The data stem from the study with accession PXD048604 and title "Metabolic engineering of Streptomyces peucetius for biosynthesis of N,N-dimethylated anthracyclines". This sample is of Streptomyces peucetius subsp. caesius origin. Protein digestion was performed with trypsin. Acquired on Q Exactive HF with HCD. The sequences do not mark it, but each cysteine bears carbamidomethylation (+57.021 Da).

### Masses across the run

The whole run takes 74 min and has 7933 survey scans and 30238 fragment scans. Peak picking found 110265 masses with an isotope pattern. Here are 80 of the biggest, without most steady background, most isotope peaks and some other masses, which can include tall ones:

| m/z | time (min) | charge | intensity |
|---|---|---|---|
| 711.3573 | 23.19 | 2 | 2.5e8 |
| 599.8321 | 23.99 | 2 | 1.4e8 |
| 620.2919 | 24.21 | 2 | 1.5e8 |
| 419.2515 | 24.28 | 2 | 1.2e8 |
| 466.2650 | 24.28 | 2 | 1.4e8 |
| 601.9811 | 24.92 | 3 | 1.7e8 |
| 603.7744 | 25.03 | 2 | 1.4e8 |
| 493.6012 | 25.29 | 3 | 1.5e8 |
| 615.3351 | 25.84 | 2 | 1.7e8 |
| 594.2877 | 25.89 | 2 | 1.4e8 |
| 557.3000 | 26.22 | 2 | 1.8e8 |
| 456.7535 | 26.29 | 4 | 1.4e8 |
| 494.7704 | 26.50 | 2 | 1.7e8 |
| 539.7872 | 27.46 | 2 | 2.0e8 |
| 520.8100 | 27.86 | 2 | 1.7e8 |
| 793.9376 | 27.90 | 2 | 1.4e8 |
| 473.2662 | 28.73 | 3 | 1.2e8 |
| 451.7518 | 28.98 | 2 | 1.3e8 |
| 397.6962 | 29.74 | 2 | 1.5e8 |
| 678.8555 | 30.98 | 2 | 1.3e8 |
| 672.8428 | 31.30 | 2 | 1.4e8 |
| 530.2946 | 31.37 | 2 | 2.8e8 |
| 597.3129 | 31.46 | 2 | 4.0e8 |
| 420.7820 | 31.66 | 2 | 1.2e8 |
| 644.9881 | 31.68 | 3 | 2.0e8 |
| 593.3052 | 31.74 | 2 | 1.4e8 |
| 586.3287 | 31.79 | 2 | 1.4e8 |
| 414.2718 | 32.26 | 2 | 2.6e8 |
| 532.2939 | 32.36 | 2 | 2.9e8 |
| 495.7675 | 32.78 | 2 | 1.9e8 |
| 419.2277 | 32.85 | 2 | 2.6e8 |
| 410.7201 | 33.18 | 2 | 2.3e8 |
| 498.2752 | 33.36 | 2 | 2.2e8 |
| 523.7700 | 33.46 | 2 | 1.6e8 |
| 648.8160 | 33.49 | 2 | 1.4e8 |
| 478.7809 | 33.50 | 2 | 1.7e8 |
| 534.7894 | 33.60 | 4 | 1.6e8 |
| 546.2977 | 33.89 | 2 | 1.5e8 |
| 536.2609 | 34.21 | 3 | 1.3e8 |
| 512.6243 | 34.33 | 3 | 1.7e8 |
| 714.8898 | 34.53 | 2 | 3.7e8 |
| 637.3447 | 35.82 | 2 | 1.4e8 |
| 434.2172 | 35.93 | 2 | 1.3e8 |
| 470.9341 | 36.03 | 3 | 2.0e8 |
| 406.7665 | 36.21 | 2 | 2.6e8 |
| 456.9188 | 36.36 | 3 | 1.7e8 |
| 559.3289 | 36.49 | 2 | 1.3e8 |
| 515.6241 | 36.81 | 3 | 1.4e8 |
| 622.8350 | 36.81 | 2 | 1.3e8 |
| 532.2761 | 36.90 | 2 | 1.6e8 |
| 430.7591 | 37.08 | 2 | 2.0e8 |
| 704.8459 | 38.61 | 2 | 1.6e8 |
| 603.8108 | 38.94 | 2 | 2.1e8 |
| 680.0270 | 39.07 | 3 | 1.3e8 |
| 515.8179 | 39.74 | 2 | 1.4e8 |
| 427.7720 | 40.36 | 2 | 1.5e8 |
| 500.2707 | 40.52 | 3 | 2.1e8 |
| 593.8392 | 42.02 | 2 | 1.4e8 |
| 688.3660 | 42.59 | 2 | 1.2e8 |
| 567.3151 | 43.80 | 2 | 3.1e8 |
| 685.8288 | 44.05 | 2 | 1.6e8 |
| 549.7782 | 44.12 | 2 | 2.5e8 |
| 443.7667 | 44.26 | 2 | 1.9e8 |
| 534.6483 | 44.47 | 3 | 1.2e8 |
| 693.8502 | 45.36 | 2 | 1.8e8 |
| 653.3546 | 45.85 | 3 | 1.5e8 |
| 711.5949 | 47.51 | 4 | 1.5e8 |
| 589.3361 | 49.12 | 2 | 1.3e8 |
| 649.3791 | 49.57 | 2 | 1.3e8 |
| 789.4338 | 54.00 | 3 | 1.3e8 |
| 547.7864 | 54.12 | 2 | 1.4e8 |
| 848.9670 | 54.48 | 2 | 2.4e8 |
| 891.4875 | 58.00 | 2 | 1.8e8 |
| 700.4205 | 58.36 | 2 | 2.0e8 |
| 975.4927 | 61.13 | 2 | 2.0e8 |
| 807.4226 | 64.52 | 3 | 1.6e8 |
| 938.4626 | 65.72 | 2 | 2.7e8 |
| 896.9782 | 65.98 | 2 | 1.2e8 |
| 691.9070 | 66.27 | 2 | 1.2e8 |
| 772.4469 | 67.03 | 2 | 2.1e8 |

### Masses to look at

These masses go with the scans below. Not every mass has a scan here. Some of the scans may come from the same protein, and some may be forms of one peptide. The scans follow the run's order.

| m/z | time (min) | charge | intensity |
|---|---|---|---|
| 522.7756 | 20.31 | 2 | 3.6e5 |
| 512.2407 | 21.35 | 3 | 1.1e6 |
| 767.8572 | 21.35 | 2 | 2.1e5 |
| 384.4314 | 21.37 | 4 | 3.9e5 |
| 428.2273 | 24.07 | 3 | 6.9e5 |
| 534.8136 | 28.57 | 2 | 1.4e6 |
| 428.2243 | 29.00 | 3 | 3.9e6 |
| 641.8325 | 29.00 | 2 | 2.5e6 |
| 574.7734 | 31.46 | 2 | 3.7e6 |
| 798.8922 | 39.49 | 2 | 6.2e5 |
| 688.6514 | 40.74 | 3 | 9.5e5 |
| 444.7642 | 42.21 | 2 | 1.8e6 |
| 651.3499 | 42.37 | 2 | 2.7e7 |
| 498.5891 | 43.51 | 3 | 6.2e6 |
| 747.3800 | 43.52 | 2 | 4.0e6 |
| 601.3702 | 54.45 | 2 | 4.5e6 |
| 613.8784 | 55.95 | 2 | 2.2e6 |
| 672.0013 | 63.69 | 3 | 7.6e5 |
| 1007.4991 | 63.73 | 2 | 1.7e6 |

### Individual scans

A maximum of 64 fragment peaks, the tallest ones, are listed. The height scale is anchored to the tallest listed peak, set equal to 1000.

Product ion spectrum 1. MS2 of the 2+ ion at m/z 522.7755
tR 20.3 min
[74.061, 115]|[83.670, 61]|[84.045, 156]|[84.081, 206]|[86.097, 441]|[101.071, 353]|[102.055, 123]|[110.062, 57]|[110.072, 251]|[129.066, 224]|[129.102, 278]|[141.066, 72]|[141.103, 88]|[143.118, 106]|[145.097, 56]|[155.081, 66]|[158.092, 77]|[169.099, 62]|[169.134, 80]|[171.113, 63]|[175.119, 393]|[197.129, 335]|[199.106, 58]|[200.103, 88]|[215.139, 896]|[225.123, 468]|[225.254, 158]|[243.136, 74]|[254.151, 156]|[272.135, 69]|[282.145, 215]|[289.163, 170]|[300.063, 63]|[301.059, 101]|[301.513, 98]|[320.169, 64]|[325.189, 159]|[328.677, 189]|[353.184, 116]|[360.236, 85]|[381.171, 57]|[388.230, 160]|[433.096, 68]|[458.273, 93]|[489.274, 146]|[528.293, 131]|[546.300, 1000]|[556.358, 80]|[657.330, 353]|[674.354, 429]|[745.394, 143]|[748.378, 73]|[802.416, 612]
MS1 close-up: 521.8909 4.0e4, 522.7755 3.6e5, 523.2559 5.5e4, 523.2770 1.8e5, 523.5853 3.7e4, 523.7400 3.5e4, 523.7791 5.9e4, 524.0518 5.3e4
Peak labels: 175.119 [y1 +R]; 289.163 [y2 +N]; 388.230 [y3 +V]; 489.274 [y4 +T]; 546.300 [y5 +G]; 674.354 [y6 +Q]; 745.394 [y7 +A]; 802.416 [y8 +G]; 243.136 [b2 +EL]; 657.330 [b7]; 158.092 [y1-17]; 272.135 [y2-17]; 528.293 [y5-18]; 328.677 [y6-18^2]; 225.123 [b2-18]; 282.145 [b3-18]; 353.184 [b4-18]; 102.055 [a1]; 215.139 [a2]; 129.066 [GA internal]; 143.118 [LG-28 internal]; 171.113 [LG internal]; 200.103 [AQ internal]; 74.061 [imm T]; 84.045 [imm E-18]; 86.097 [imm L/I]; 101.071 [imm Q]
First choice: ELGAQGTVNR
Match probability: 99%

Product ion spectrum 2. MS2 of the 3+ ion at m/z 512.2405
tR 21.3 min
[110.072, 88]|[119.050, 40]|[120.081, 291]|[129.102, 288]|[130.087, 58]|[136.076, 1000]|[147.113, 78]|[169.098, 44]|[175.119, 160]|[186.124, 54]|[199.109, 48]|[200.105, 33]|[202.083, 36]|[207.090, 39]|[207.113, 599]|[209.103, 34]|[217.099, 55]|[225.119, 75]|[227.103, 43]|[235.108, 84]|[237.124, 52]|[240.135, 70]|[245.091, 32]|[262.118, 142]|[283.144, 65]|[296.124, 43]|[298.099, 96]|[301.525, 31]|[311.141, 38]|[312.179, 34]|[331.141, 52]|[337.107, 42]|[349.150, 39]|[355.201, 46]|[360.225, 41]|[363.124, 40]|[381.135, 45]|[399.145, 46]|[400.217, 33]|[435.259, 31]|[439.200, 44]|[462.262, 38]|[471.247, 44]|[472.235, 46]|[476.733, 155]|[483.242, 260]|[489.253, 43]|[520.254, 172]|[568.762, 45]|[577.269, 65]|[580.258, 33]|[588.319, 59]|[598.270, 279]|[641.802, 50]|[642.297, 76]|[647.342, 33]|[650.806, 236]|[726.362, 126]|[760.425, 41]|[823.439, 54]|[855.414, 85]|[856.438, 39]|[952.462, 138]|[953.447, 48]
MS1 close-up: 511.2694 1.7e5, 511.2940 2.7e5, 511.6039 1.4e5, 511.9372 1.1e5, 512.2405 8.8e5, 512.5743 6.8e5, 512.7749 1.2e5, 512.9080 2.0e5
Peak labels: 175.119 [y1 +R]; 312.179 [y2 +H]; 483.242 [y4 +GN]; 598.270 [y5 +N[Deamidated]]; 726.362 [y6 +K]; 855.414 [y7 +E]; 952.462 [y8 +P]; 476.733 [y8^2]; 520.254 [y9^2 +S]; 577.269 [y10^2 +N]; 650.806 [y11^2 +F]; 235.108 [b2 +AY]; 568.762 [y10-17^2]; 641.802 [y11-18^2]; 642.297 [y11-17^2]; 217.099 [b2-18]; 207.113 [a2]; 199.109 [PE-28 internal]; 202.083 [NS internal]; 227.103 [PE internal]; 262.118 [FN internal]; 283.144 [YF-28 internal]; 311.141 [YF internal]; 331.141 [FNS-18 internal]; 349.150 [FNS internal]; 110.072 [imm H]; 120.081 [imm F]; 136.076 [imm Y]
First choice: AYFNSPEKN[Deamidated]GNHR
Match probability: 99%

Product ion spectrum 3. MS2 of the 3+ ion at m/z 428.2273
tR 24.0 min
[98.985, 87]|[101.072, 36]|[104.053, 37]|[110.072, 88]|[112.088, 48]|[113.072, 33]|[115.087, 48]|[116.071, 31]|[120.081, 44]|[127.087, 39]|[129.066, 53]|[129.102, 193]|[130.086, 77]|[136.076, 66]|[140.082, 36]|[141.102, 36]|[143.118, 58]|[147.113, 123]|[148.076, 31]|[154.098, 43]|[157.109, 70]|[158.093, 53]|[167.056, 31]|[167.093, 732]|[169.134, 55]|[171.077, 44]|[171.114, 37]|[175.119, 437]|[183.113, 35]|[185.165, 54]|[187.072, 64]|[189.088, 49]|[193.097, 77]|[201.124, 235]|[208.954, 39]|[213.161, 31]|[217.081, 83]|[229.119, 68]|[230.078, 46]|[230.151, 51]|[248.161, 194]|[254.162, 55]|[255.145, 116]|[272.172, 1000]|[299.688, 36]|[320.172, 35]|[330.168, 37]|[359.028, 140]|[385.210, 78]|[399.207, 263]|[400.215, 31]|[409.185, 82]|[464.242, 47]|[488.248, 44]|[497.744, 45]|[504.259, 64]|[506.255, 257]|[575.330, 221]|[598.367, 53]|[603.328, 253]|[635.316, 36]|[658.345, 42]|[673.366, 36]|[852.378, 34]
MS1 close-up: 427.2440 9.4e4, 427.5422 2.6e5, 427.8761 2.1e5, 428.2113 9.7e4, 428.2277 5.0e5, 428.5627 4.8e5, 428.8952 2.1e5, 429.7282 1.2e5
Peak labels: 175.119 [y1 +R]; 272.172 [y2 +P]; 504.259 [y9^2]; 399.207 [b7^2]; 506.255 [b9^2 +VD]; 157.109 [y1-18]; 158.093 [y1-17]; 254.162 [y2-18]; 255.145 [y2-17]; 497.744 [b9-17^2]; 385.210 [EAIA internal]; 101.072 [imm Q]; 110.072 [imm H]; 112.088 [imm R-17]; 120.081 [imm F]
First choice: FQHEAIAVDPR
Match probability: 50%
From: PhoX family protein (OGH68_29340, A0ABY6IGW5), if the peptide is right

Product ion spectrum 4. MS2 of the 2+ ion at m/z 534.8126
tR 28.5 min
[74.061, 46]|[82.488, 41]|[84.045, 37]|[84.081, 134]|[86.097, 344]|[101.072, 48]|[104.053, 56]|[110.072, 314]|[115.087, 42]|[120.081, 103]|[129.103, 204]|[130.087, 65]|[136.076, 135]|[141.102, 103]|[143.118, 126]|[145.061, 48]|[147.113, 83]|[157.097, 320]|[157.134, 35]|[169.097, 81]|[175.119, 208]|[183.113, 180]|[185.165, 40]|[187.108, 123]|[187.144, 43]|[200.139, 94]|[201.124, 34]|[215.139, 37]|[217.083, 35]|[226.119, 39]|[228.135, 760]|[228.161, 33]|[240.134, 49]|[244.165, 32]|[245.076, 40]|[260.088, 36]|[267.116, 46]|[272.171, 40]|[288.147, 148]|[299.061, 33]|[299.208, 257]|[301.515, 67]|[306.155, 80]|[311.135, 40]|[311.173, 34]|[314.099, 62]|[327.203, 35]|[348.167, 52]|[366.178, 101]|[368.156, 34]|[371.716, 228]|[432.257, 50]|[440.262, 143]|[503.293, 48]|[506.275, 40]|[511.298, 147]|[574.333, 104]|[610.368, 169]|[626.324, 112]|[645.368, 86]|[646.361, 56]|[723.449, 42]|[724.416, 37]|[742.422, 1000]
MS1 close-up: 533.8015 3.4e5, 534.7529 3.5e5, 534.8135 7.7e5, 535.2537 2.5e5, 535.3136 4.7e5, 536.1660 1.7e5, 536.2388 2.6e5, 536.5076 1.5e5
Peak labels: 175.119 [y1 +R]; 432.257 [y4 +TVG]; 503.293 [y5 +A]; 574.333 [y6 +A]; 645.368 [y7 +A]; 742.422 [y8 +P]; 371.716 [y8^2]; 157.097 [b2 +VG]; 228.135 [b3 +A]; 327.203 [b4 +V]; 724.416 [y8-18]; 129.103 [a2]; 200.139 [a3]; 299.208 [a4]; 141.102 [PA-28 internal]; 169.097 [PA internal]; 183.113 [TV-18 internal]; 201.124 [TV internal]; 240.134 [PAA internal]; 311.173 [PAAA internal]; 74.061 [imm T]
First choice: VGAVPAAATVGR
Match probability: 99%

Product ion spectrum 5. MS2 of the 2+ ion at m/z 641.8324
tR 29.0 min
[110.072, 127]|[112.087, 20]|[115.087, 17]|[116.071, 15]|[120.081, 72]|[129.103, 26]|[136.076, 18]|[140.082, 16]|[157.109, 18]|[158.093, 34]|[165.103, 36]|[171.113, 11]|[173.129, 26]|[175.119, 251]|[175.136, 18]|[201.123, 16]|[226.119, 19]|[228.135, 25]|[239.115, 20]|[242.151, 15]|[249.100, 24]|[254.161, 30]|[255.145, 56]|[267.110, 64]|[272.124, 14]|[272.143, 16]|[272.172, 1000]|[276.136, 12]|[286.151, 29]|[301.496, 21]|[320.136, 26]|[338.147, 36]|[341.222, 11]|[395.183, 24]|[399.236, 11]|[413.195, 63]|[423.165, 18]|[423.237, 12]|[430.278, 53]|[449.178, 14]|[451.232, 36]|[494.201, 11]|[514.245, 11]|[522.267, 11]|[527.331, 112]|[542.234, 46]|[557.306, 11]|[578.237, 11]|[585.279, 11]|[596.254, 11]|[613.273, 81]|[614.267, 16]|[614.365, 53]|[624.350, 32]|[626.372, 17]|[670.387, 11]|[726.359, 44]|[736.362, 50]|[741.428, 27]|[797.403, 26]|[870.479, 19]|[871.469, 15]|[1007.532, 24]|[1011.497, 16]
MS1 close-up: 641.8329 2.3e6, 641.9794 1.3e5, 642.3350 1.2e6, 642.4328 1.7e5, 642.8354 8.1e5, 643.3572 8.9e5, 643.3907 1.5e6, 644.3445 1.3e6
Peak labels: 175.119 [y1 +R]; 272.172 [y2 +P]; 557.306 [y5 +AVD]; 670.387 [y6 +I]; 741.428 [y7 +A]; 870.479 [y8 +E]; 1007.532 [y9 +H]; 276.136 [b2 +FQ]; 413.195 [b3 +H]; 542.234 [b4 +E]; 613.273 [b5 +A]; 726.359 [b6 +I]; 797.403 [b7 +A]; 1011.497 [b9 +VD]; 157.109 [y1-18]; 158.093 [y1-17]; 254.161 [y2-18]; 255.145 [y2-17]; 395.183 [b3-18]; 596.254 [b5-17]; 514.245 [a4]; 585.279 [a5]; 171.113 [AV internal]; 239.115 [HE-28 internal]; 249.100 [HE-18 internal]; 267.110 [HE internal]; 320.136 [HEA-18 internal]; 338.147 [HEA internal]; 451.232 [HEAI internal]; 110.072 [imm H]; 112.087 [imm R-17]; 120.081 [imm F]
First choice: FQHEAIAVDPR
Match probability: 99%
From: PhoX family protein (OGH68_29340, A0ABY6IGW5)

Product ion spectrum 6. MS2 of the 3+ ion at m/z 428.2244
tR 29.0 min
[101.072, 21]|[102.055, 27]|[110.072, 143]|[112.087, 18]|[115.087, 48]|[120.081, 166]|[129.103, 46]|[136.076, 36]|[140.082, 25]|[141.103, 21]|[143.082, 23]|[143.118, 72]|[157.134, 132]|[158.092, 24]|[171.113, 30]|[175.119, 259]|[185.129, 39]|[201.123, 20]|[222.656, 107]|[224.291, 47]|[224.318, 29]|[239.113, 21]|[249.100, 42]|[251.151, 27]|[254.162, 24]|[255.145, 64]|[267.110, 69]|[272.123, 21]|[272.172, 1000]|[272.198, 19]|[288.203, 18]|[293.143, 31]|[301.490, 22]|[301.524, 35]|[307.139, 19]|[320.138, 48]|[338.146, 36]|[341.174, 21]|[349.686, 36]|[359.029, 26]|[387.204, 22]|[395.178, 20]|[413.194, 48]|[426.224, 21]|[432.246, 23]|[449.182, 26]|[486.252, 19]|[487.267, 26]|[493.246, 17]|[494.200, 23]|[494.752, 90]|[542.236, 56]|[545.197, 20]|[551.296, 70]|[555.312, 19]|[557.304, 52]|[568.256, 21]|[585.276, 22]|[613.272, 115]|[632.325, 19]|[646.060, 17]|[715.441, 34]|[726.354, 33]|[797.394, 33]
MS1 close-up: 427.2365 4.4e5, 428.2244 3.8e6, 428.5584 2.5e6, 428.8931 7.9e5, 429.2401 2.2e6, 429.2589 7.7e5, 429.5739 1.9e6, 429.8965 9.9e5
The same neutral mass as scan 5, at another charge and at about the same time. Recurring here: scan 5's b3, b4, b5, b6, b7, y1, y2 and y5.
Peak labels: 175.119 [y1 +R]; 272.172 [y2 +P]; 387.204 [y3 +D]; 557.304 [y5 +AV]; 413.194 [b3 +FQH]; 542.236 [b4 +E]; 613.272 [b5 +A]; 307.139 [b5^2]; 726.354 [b6 +I]; 797.394 [b7 +A]; 158.092 [y1-17]; 254.162 [y2-18]; 255.145 [y2-17]; 395.178 [b3-18]; 585.276 [a5]; 143.118 [AV-28 internal]; 157.134 [AI-28 internal]; 171.113 [AV internal]; 185.129 [AI internal]; 239.113 [HE-28 internal]; 249.100 [HE-18 internal]; 267.110 [HE internal]; 320.138 [HEA-18 internal]; 338.146 [HEA internal]; 101.072 [imm Q]; 102.055 [imm E]; 110.072 [imm H]; 112.087 [imm R-17]; 120.081 [imm F]
First choice: FQHEAIAVDPR
Match probability: 99%
From: PhoX family protein (OGH68_29340, A0ABY6IGW5)

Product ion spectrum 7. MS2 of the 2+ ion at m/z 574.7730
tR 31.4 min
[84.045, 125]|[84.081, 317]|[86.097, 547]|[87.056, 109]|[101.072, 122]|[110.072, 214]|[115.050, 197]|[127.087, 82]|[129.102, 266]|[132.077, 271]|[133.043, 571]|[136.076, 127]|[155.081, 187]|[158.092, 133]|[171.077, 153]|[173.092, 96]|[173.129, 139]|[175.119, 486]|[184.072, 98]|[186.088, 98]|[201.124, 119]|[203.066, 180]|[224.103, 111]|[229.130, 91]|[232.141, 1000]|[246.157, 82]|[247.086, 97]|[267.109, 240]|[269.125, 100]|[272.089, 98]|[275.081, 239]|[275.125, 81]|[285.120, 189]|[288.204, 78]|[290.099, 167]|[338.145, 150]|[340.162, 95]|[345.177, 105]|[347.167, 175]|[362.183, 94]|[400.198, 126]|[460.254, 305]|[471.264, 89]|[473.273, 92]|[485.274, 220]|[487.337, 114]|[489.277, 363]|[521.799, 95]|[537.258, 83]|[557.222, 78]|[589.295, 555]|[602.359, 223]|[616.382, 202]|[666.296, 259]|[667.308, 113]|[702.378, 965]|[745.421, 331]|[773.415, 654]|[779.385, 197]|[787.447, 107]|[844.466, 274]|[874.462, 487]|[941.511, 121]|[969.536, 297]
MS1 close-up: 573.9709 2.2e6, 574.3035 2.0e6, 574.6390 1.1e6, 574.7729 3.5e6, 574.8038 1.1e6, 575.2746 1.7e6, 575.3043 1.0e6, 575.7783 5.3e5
Peak labels: 175.119 [y1 +R]; 232.141 [y2 +G]; 347.167 [y3 +D]; 460.254 [y4 +L]; 589.295 [y5 +E]; 702.378 [y6 +L]; 773.415 [y7 +A]; 874.462 [y8 +T]; 115.050 [b2 +GG]; 275.081 [b3 +C]; 158.092 [y1-17]; 537.258 [y10-18^2]; 87.056 [a2]; 247.086 [a3]; 155.081 [TA-18 internal]; 173.092 [TA internal]; 84.045 [imm E-18]; 86.097 [imm L/I]; 133.043 [imm C(cam)]
First choice: GGCTALELDGR
Match probability: 99%
From: PhoX family protein (OGH68_29340, A0ABY6IGW5)

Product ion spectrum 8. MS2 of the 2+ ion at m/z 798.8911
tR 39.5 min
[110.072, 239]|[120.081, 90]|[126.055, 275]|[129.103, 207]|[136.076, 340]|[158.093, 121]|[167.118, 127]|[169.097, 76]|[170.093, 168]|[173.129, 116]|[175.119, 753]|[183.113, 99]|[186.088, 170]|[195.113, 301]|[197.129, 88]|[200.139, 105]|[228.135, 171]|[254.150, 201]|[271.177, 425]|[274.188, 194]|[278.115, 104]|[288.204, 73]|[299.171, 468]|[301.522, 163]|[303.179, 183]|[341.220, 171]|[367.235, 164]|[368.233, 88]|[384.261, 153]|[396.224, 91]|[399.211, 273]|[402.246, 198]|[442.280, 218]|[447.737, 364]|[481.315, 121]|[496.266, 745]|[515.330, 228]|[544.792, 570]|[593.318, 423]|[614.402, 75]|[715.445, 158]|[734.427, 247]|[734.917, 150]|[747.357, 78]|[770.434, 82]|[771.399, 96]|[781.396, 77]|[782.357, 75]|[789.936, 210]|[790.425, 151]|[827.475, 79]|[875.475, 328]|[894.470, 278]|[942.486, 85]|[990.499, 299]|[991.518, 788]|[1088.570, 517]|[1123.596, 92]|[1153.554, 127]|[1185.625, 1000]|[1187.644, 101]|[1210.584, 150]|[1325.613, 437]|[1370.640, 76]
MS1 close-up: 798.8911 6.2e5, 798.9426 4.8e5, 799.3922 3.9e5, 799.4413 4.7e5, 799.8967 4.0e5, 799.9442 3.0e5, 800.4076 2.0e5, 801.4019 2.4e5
Peak labels: 175.119 [y1 +R]; 303.179 [y2 +Q]; 402.246 [y3 +V]; 515.330 [y4 +L]; 614.402 [y5 +V]; 715.445 [y6 +T]; 875.475 [y7 +C]; 990.499 [y8 +D]; 1210.584 [y10 +GY]; 1325.613 [y11 +N[Deamidated]]; 158.093 [y1-17]; 254.150 [b3-18]; 341.220 [LVQ internal]; 136.076 [imm Y]
First choice: ASIN[Deamidated]GYDCTVLVQR
Match probability: 90%

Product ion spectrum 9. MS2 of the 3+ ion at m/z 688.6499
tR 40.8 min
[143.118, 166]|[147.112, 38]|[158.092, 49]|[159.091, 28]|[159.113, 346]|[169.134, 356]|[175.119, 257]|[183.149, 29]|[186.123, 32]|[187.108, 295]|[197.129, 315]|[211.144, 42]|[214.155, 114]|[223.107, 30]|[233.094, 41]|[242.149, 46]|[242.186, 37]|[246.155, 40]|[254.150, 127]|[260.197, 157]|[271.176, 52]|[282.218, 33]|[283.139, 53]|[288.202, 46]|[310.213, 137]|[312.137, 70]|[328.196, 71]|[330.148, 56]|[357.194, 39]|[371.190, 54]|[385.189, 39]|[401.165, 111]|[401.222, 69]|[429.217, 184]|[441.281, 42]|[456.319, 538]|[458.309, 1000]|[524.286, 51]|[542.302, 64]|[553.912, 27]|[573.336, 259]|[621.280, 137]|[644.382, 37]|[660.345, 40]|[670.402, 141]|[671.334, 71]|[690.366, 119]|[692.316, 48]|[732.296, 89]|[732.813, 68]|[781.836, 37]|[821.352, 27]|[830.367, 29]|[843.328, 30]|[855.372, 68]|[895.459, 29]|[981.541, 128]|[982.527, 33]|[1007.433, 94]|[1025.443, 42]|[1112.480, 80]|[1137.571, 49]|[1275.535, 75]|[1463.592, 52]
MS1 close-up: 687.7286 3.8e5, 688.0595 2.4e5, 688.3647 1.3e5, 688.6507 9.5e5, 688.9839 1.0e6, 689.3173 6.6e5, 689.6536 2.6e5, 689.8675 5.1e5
Peak labels: -
First choice: unidentified

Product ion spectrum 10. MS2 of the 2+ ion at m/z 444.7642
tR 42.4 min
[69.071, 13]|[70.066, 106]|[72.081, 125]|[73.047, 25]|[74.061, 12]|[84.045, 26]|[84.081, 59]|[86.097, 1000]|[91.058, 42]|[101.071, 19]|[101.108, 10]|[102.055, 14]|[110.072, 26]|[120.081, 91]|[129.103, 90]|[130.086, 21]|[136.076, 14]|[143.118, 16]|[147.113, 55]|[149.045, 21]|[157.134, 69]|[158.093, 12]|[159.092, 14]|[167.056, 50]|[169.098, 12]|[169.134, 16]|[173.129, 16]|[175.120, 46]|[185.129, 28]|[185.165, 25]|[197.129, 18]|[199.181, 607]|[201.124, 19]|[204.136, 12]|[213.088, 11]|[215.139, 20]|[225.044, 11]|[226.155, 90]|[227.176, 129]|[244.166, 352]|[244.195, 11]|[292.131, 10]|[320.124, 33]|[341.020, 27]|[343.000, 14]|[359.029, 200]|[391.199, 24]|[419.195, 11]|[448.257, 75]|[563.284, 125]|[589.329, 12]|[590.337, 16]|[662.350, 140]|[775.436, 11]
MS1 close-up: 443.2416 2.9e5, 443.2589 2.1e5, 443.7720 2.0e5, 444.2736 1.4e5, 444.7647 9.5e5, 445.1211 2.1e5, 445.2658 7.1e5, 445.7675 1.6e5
Peak labels: 147.113 [y1 +K]; 244.166 [y2 +P]; 448.257 [y4 +GF]; 563.284 [y5 +N[Deamidated]]; 662.350 [y6 +V]; 775.436 [y7 +I]; 227.176 [b2 +LI]; 129.103 [y1-18]; 130.086 [y1-17]; 226.155 [y2-18]; 199.181 [a2]; 320.124 [N[Deamidated]GF internal]; 419.195 [VN[Deamidated]GF internal]; 70.066 [imm P]; 72.081 [imm V]; 84.081 [imm K-17]; 86.097 [imm L/I]; 101.108 [imm K]; 120.081 [imm F]
First choice: LIVN[Deamidated]GFPK
Match probability: 99%

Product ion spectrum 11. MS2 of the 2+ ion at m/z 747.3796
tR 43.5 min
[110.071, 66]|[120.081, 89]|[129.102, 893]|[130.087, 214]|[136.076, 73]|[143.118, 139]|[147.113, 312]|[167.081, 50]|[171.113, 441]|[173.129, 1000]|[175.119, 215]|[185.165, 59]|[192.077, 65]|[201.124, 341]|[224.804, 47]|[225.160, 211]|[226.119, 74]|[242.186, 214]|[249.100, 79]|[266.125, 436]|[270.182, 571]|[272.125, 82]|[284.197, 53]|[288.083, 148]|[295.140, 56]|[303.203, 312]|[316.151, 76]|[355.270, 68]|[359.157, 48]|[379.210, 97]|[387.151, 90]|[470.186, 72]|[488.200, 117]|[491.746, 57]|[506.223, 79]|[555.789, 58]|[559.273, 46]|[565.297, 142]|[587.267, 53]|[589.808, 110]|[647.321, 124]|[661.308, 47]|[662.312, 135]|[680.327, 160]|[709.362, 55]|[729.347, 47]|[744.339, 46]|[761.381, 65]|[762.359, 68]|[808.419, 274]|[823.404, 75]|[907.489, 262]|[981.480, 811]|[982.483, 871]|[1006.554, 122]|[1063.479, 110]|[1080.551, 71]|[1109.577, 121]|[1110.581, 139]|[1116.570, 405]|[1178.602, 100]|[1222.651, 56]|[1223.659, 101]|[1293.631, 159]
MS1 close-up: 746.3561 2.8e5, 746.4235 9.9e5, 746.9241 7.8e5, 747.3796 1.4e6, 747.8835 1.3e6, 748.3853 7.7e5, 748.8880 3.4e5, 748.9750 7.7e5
Peak labels: 147.113 [y1 +K]; 303.203 [y3 +GV]; 565.297 [y5 +FD]; 680.327 [y6 +D]; 808.419 [y7 +K]; 907.489 [y8 +V]; 1006.554 [y9 +V]; 1178.602 [y11 +GD]; 589.808 [y11^2]; 1293.631 [y12 +D]; 647.321 [y12^2]; 201.124 [b2 +SL]; 316.151 [b3 +D]; 488.200 [b5 +GD]; 587.267 [b6 +V]; 129.102 [y1-18]; 130.087 [y1-17]; 662.312 [y6-18]; 470.186 [b5-18]; 173.129 [a2]; 559.273 [a6]; 272.125 [GDV internal]; 288.083 [DGD internal]; 387.151 [DGDV internal]; 506.223 [KDFD internal]; 120.081 [imm F]
First choice: SLDGDVVKDFDGVK
Match probability: 99%
From: Iron-sulfur cluster assembly accessory protein (OGH68_09495, A0ABY6I3Z3)

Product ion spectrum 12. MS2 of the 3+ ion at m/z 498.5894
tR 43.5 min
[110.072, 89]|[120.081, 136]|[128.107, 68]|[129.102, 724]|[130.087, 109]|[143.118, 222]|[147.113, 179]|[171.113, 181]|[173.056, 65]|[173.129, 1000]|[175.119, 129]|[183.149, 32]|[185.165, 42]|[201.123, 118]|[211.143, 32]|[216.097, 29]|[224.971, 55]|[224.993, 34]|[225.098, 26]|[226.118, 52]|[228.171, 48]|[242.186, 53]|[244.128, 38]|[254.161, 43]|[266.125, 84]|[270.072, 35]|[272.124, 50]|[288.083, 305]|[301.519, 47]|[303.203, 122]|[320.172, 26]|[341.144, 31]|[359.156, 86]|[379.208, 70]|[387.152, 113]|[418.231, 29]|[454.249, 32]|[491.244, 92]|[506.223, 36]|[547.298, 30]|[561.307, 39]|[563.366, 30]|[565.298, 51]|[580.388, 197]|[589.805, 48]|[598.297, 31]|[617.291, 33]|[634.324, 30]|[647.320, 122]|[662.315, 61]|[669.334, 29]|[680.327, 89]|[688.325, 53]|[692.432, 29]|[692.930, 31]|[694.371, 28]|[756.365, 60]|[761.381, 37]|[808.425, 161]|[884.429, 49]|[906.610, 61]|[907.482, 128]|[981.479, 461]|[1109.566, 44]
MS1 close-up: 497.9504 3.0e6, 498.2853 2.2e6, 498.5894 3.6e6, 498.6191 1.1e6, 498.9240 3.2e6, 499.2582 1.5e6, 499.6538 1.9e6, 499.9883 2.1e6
Same neutral mass as scan 11, at another charge and at about the same time. Recurring here: scan 11's y1, y3, y5, y6, y7, y8, y11^2 and y12^2.
Peak labels: 147.113 [y1 +K]; 303.203 [y3 +GV]; 418.231 [y4 +D]; 565.298 [y5 +F]; 680.327 [y6 +D]; 808.425 [y7 +K]; 907.482 [y8 +V]; 454.249 [y8^2]; 589.805 [y11^2 +GDV]; 647.320 [y12^2 +D]; 201.123 [b2 +SL]; 129.102 [y1-18]; 130.087 [y1-17]; 228.171 [y2-18]; 662.315 [y6-18]; 173.129 [a2]; 272.124 [GDV internal]; 288.083 [DGD internal]; 387.152 [DGDV internal]; 506.223 [KDFD internal]; 120.081 [imm F]
First choice: SLDGDVVKDFDGVK
Match probability: 99%
From: Iron-sulfur cluster assembly accessory protein (OGH68_09495, A0ABY6I3Z3)
Probably co-isolated: VAVLKPQSAFFER/3 at m/z 497.95, with 171.113 [b2]; 175.119 [y1]; 598.297 [y4]; 669.334 [y5]; 756.365 [y6]; 884.429 [y7]; 981.479 [y8]

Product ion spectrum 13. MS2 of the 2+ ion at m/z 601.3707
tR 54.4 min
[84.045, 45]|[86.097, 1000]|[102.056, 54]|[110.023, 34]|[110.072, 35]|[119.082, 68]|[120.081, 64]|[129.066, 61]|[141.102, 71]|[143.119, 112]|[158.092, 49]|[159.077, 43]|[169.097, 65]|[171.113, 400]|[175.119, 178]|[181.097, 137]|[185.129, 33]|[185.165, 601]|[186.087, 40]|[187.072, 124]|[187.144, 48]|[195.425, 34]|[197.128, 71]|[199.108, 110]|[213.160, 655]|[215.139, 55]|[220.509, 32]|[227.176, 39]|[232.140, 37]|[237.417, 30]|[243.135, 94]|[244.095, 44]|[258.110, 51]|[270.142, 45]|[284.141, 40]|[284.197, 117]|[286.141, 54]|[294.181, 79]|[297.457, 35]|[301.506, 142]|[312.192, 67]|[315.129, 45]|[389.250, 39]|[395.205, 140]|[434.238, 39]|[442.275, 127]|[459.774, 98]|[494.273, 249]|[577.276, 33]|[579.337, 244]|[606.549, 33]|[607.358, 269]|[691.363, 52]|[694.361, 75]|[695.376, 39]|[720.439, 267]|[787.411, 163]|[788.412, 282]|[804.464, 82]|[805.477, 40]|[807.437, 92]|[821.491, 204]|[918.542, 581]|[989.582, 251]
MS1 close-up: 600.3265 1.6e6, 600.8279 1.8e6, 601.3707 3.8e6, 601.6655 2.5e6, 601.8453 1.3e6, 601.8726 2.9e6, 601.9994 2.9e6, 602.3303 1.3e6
Peak labels: 175.119 [y1 +R]; 232.140 [y2 +G]; 395.205 [y3 +Y]; 494.273 [y4 +V]; 607.358 [y5 +L]; 720.439 [y6 +L]; 821.491 [y7 +T]; 918.542 [y8 +P]; 459.774 [y8^2]; 989.582 [y9 +A]; 213.160 [b2 +VL]; 284.197 [b3 +A]; 158.092 [y1-17]; 804.464 [y7-17]; 185.165 [a2]; 141.102 [AP-28 internal]; 169.097 [AP internal]; 171.113 [PT-28 internal]; 181.097 [PT-18 internal]; 185.129 [LA internal]; 187.144 [TL-28 internal]; 197.128 [TL-18 internal]; 199.108 [PT internal]; 215.139 [TL internal]; 227.176 [LL internal]; 294.181 [PTL-18 internal]; 312.192 [PTL internal]; 86.097 [imm L/I]
First choice: VLAPTLLVYGR
Match probability: 99%
From: Alpha/beta hydrolase (OGH68_24155, A0ABY6IB99)

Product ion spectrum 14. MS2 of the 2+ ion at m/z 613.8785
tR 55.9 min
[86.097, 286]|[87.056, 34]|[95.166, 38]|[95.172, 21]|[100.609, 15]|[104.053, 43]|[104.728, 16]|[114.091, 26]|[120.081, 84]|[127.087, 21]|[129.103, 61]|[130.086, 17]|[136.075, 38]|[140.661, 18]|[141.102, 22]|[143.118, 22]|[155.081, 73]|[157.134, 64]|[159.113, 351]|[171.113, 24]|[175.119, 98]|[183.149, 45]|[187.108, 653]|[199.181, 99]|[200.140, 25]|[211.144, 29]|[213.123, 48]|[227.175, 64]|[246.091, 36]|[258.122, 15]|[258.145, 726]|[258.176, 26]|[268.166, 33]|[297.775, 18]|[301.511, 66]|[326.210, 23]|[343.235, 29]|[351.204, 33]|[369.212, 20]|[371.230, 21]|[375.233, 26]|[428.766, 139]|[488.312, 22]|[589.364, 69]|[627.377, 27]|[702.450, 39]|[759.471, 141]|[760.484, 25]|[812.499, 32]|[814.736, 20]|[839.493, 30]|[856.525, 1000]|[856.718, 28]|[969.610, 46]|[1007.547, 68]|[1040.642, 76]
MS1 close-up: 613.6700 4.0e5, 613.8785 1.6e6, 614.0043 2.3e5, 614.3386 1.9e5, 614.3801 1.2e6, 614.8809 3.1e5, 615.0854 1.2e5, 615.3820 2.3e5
Peak labels: 175.119 [y1 +R]; 375.233 [y3 +TV]; 589.364 [y5 +TL]; 702.450 [y6 +L]; 759.471 [y7 +G]; 856.525 [y8 +P]; 428.766 [y8^2]; 969.610 [y9 +L]; 1040.642 [y10 +A]; 187.108 [b2 +SV]; 258.145 [b3 +A]; 371.230 [b4 +L]; 839.493 [y8-17]; 159.113 [a2]; 343.235 [a4]; 127.087 [PG-28 internal]; 143.118 [VA-28 internal]; 155.081 [PG internal]; 171.113 [VA internal]; 183.149 [LP-28 internal]; 211.144 [LP internal]; 268.166 [LPG internal]; 369.212 [PGLT internal]; 86.097 [imm L/I]
First choice: SVALPGLTLTVR
Match probability: 99%
From: Alpha/beta hydrolase (OGH68_24155, A0ABY6IB99)

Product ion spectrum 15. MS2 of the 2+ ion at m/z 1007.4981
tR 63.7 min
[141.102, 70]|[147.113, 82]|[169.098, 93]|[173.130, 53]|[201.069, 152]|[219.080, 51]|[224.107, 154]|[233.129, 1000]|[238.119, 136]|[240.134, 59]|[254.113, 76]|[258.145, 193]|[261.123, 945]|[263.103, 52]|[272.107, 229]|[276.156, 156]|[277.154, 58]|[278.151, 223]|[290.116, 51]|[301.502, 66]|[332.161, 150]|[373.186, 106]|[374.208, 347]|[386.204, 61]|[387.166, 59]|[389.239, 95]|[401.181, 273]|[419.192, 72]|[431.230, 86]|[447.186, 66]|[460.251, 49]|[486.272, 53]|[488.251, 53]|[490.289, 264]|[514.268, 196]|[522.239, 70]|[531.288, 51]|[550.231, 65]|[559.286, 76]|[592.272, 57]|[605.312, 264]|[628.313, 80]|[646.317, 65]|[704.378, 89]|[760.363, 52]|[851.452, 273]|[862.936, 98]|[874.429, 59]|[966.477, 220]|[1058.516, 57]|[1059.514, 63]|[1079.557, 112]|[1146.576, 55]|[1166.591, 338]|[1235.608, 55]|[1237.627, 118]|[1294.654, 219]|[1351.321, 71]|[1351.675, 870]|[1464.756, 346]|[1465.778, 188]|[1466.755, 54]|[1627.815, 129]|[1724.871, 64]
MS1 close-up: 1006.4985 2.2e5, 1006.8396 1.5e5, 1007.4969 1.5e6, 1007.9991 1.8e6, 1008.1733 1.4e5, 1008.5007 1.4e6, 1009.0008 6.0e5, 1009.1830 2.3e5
Peak labels: 147.113 [y1 +K]; 276.156 [y2 +E]; 389.239 [y3 +I]; 490.289 [y4 +T]; 605.312 [y5 +D]; 704.378 [y6 +V]; 851.452 [y7 +F]; 966.477 [y8 +D]; 1079.557 [y9 +I]; 1166.591 [y10 +S]; 1237.627 [y11 +A]; 1294.654 [y12 +G]; 1351.675 [y13 +G]; 1464.756 [y14 +L]; 1627.815 [y15 +Y]; 1724.871 [y16 +P]; 862.936 [y16^2]; 219.080 [b2 +MS]; 290.116 [b3 +A]; 387.166 [b4 +P]; 550.231 [b5 +Y]; 258.145 [y2-18]; 201.069 [b2-18]; 272.107 [b3-18]; 522.239 [a5]; 141.102 [AP-28 internal]; 169.098 [AP internal]; 233.129 [PY-28 internal]; 261.123 [PY internal]; 263.103 [DF internal]; 277.154 [YL internal]; 332.161 [APY internal]; 374.208 [PYL internal]; 419.192 [SAPY internal]; 431.230 [PYLG internal]; 488.251 [PYLGG internal]; 559.286 [PYLGGA internal]
First choice: MSAPYLGGASIDFVDTIEK
Match probability: 99%
From: Iron-sulfur cluster assembly accessory protein (OGH68_09495, A0ABY6I3Z3)

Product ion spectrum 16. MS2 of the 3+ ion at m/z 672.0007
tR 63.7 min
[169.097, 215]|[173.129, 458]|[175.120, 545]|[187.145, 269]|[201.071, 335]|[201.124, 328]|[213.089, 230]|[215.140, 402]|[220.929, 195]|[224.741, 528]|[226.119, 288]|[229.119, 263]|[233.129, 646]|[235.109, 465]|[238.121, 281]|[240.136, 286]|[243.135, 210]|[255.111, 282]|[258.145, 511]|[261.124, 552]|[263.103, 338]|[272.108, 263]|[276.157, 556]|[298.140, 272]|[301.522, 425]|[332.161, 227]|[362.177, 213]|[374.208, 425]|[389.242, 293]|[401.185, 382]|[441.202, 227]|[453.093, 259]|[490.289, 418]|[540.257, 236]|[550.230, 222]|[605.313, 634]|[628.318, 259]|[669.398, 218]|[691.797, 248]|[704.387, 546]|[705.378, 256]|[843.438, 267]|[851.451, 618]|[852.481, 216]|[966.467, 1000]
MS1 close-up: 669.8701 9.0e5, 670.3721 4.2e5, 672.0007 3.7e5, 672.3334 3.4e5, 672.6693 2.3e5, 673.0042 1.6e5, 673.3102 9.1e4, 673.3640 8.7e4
The same neutral mass as scan 15, at another charge and at about the same time. Recurring here: that scan's b5, y2, y3, y4, y5, y6, y7 and y8.
Peak labels: 276.157 [y2 +EK]; 389.242 [y3 +I]; 490.289 [y4 +T]; 605.313 [y5 +D]; 704.387 [y6 +V]; 851.451 [y7 +F]; 966.467 [y8 +D]; 628.318 [y18^3]; 550.230 [b5]; 258.145 [y2-18]; 201.071 [b2-18]; 272.108 [b3-18]; 332.161 [APY internal]; 374.208 [PYL internal]
First choice: MSAPYLGGASIDFVDTIEK
Match probability: 90%
From: Iron-sulfur cluster assembly accessory protein (OGH68_09495, A0ABY6I3Z3)

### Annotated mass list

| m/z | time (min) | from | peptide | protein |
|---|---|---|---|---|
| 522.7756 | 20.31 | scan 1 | ELGAQGTVNR | - |
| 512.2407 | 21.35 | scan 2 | AYFNSPEKN[Deamidated]GNHR | - |
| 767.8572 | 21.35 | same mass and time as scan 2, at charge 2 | AYFNSPEKN[Deamidated]GNHR | - |
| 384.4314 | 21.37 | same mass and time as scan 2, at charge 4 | AYFNSPEKN[Deamidated]GNHR | - |
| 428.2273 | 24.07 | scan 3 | FQHEAIAVDPR (uncertain) | PhoX family protein (A0ABY6IGW5), if the peptide is right |
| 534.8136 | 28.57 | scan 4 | VGAVPAAATVGR | - |
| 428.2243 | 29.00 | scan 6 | FQHEAIAVDPR | PhoX family protein (A0ABY6IGW5) |
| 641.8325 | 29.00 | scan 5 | FQHEAIAVDPR | PhoX family protein (A0ABY6IGW5) |
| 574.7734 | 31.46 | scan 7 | GGCTALELDGR | PhoX family protein (A0ABY6IGW5) |
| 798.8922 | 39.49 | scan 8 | ASIN[Deamidated]GYDCTVLVQR | - |
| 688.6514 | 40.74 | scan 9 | no label | - |
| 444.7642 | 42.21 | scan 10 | LIVN[Deamidated]GFPK | - |
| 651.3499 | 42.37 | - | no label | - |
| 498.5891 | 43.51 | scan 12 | SLDGDVVKDFDGVK | Iron-sulfur cluster assembly accessory protein (A0ABY6I3Z3) |
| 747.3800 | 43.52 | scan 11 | SLDGDVVKDFDGVK | Iron-sulfur cluster assembly accessory protein (A0ABY6I3Z3) |
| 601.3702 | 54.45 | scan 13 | VLAPTLLVYGR | Alpha/beta hydrolase (A0ABY6IB99) |
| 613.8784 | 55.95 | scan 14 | SVALPGLTLTVR | Alpha/beta hydrolase (A0ABY6IB99) |
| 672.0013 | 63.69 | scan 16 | MSAPYLGGASIDFVDTIEK | Iron-sulfur cluster assembly accessory protein (A0ABY6I3Z3) |
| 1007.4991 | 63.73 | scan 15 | MSAPYLGGASIDFVDTIEK | Iron-sulfur cluster assembly accessory protein (A0ABY6I3Z3) |

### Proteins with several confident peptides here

- Scans 5, 6 and 7: 2 peptides of PhoX family protein (OGH68_29340, A0ABY6IGW5). These scans cover residues 124-134 and 205-215 of its 452 residues. Scan 3 may belong here too.
- Scans 11, 12, 15 and 16: 2 peptides of Iron-sulfur cluster assembly accessory protein (OGH68_09495, A0ABY6I3Z3). These scans cover residues 60-73 and 79-97 of its 118 residues.
- Scans 13 and 14: 2 peptides of Alpha/beta hydrolase (OGH68_24155, A0ABY6IB99). These scans cover residues 33-44 and 257-267 of its 321 residues.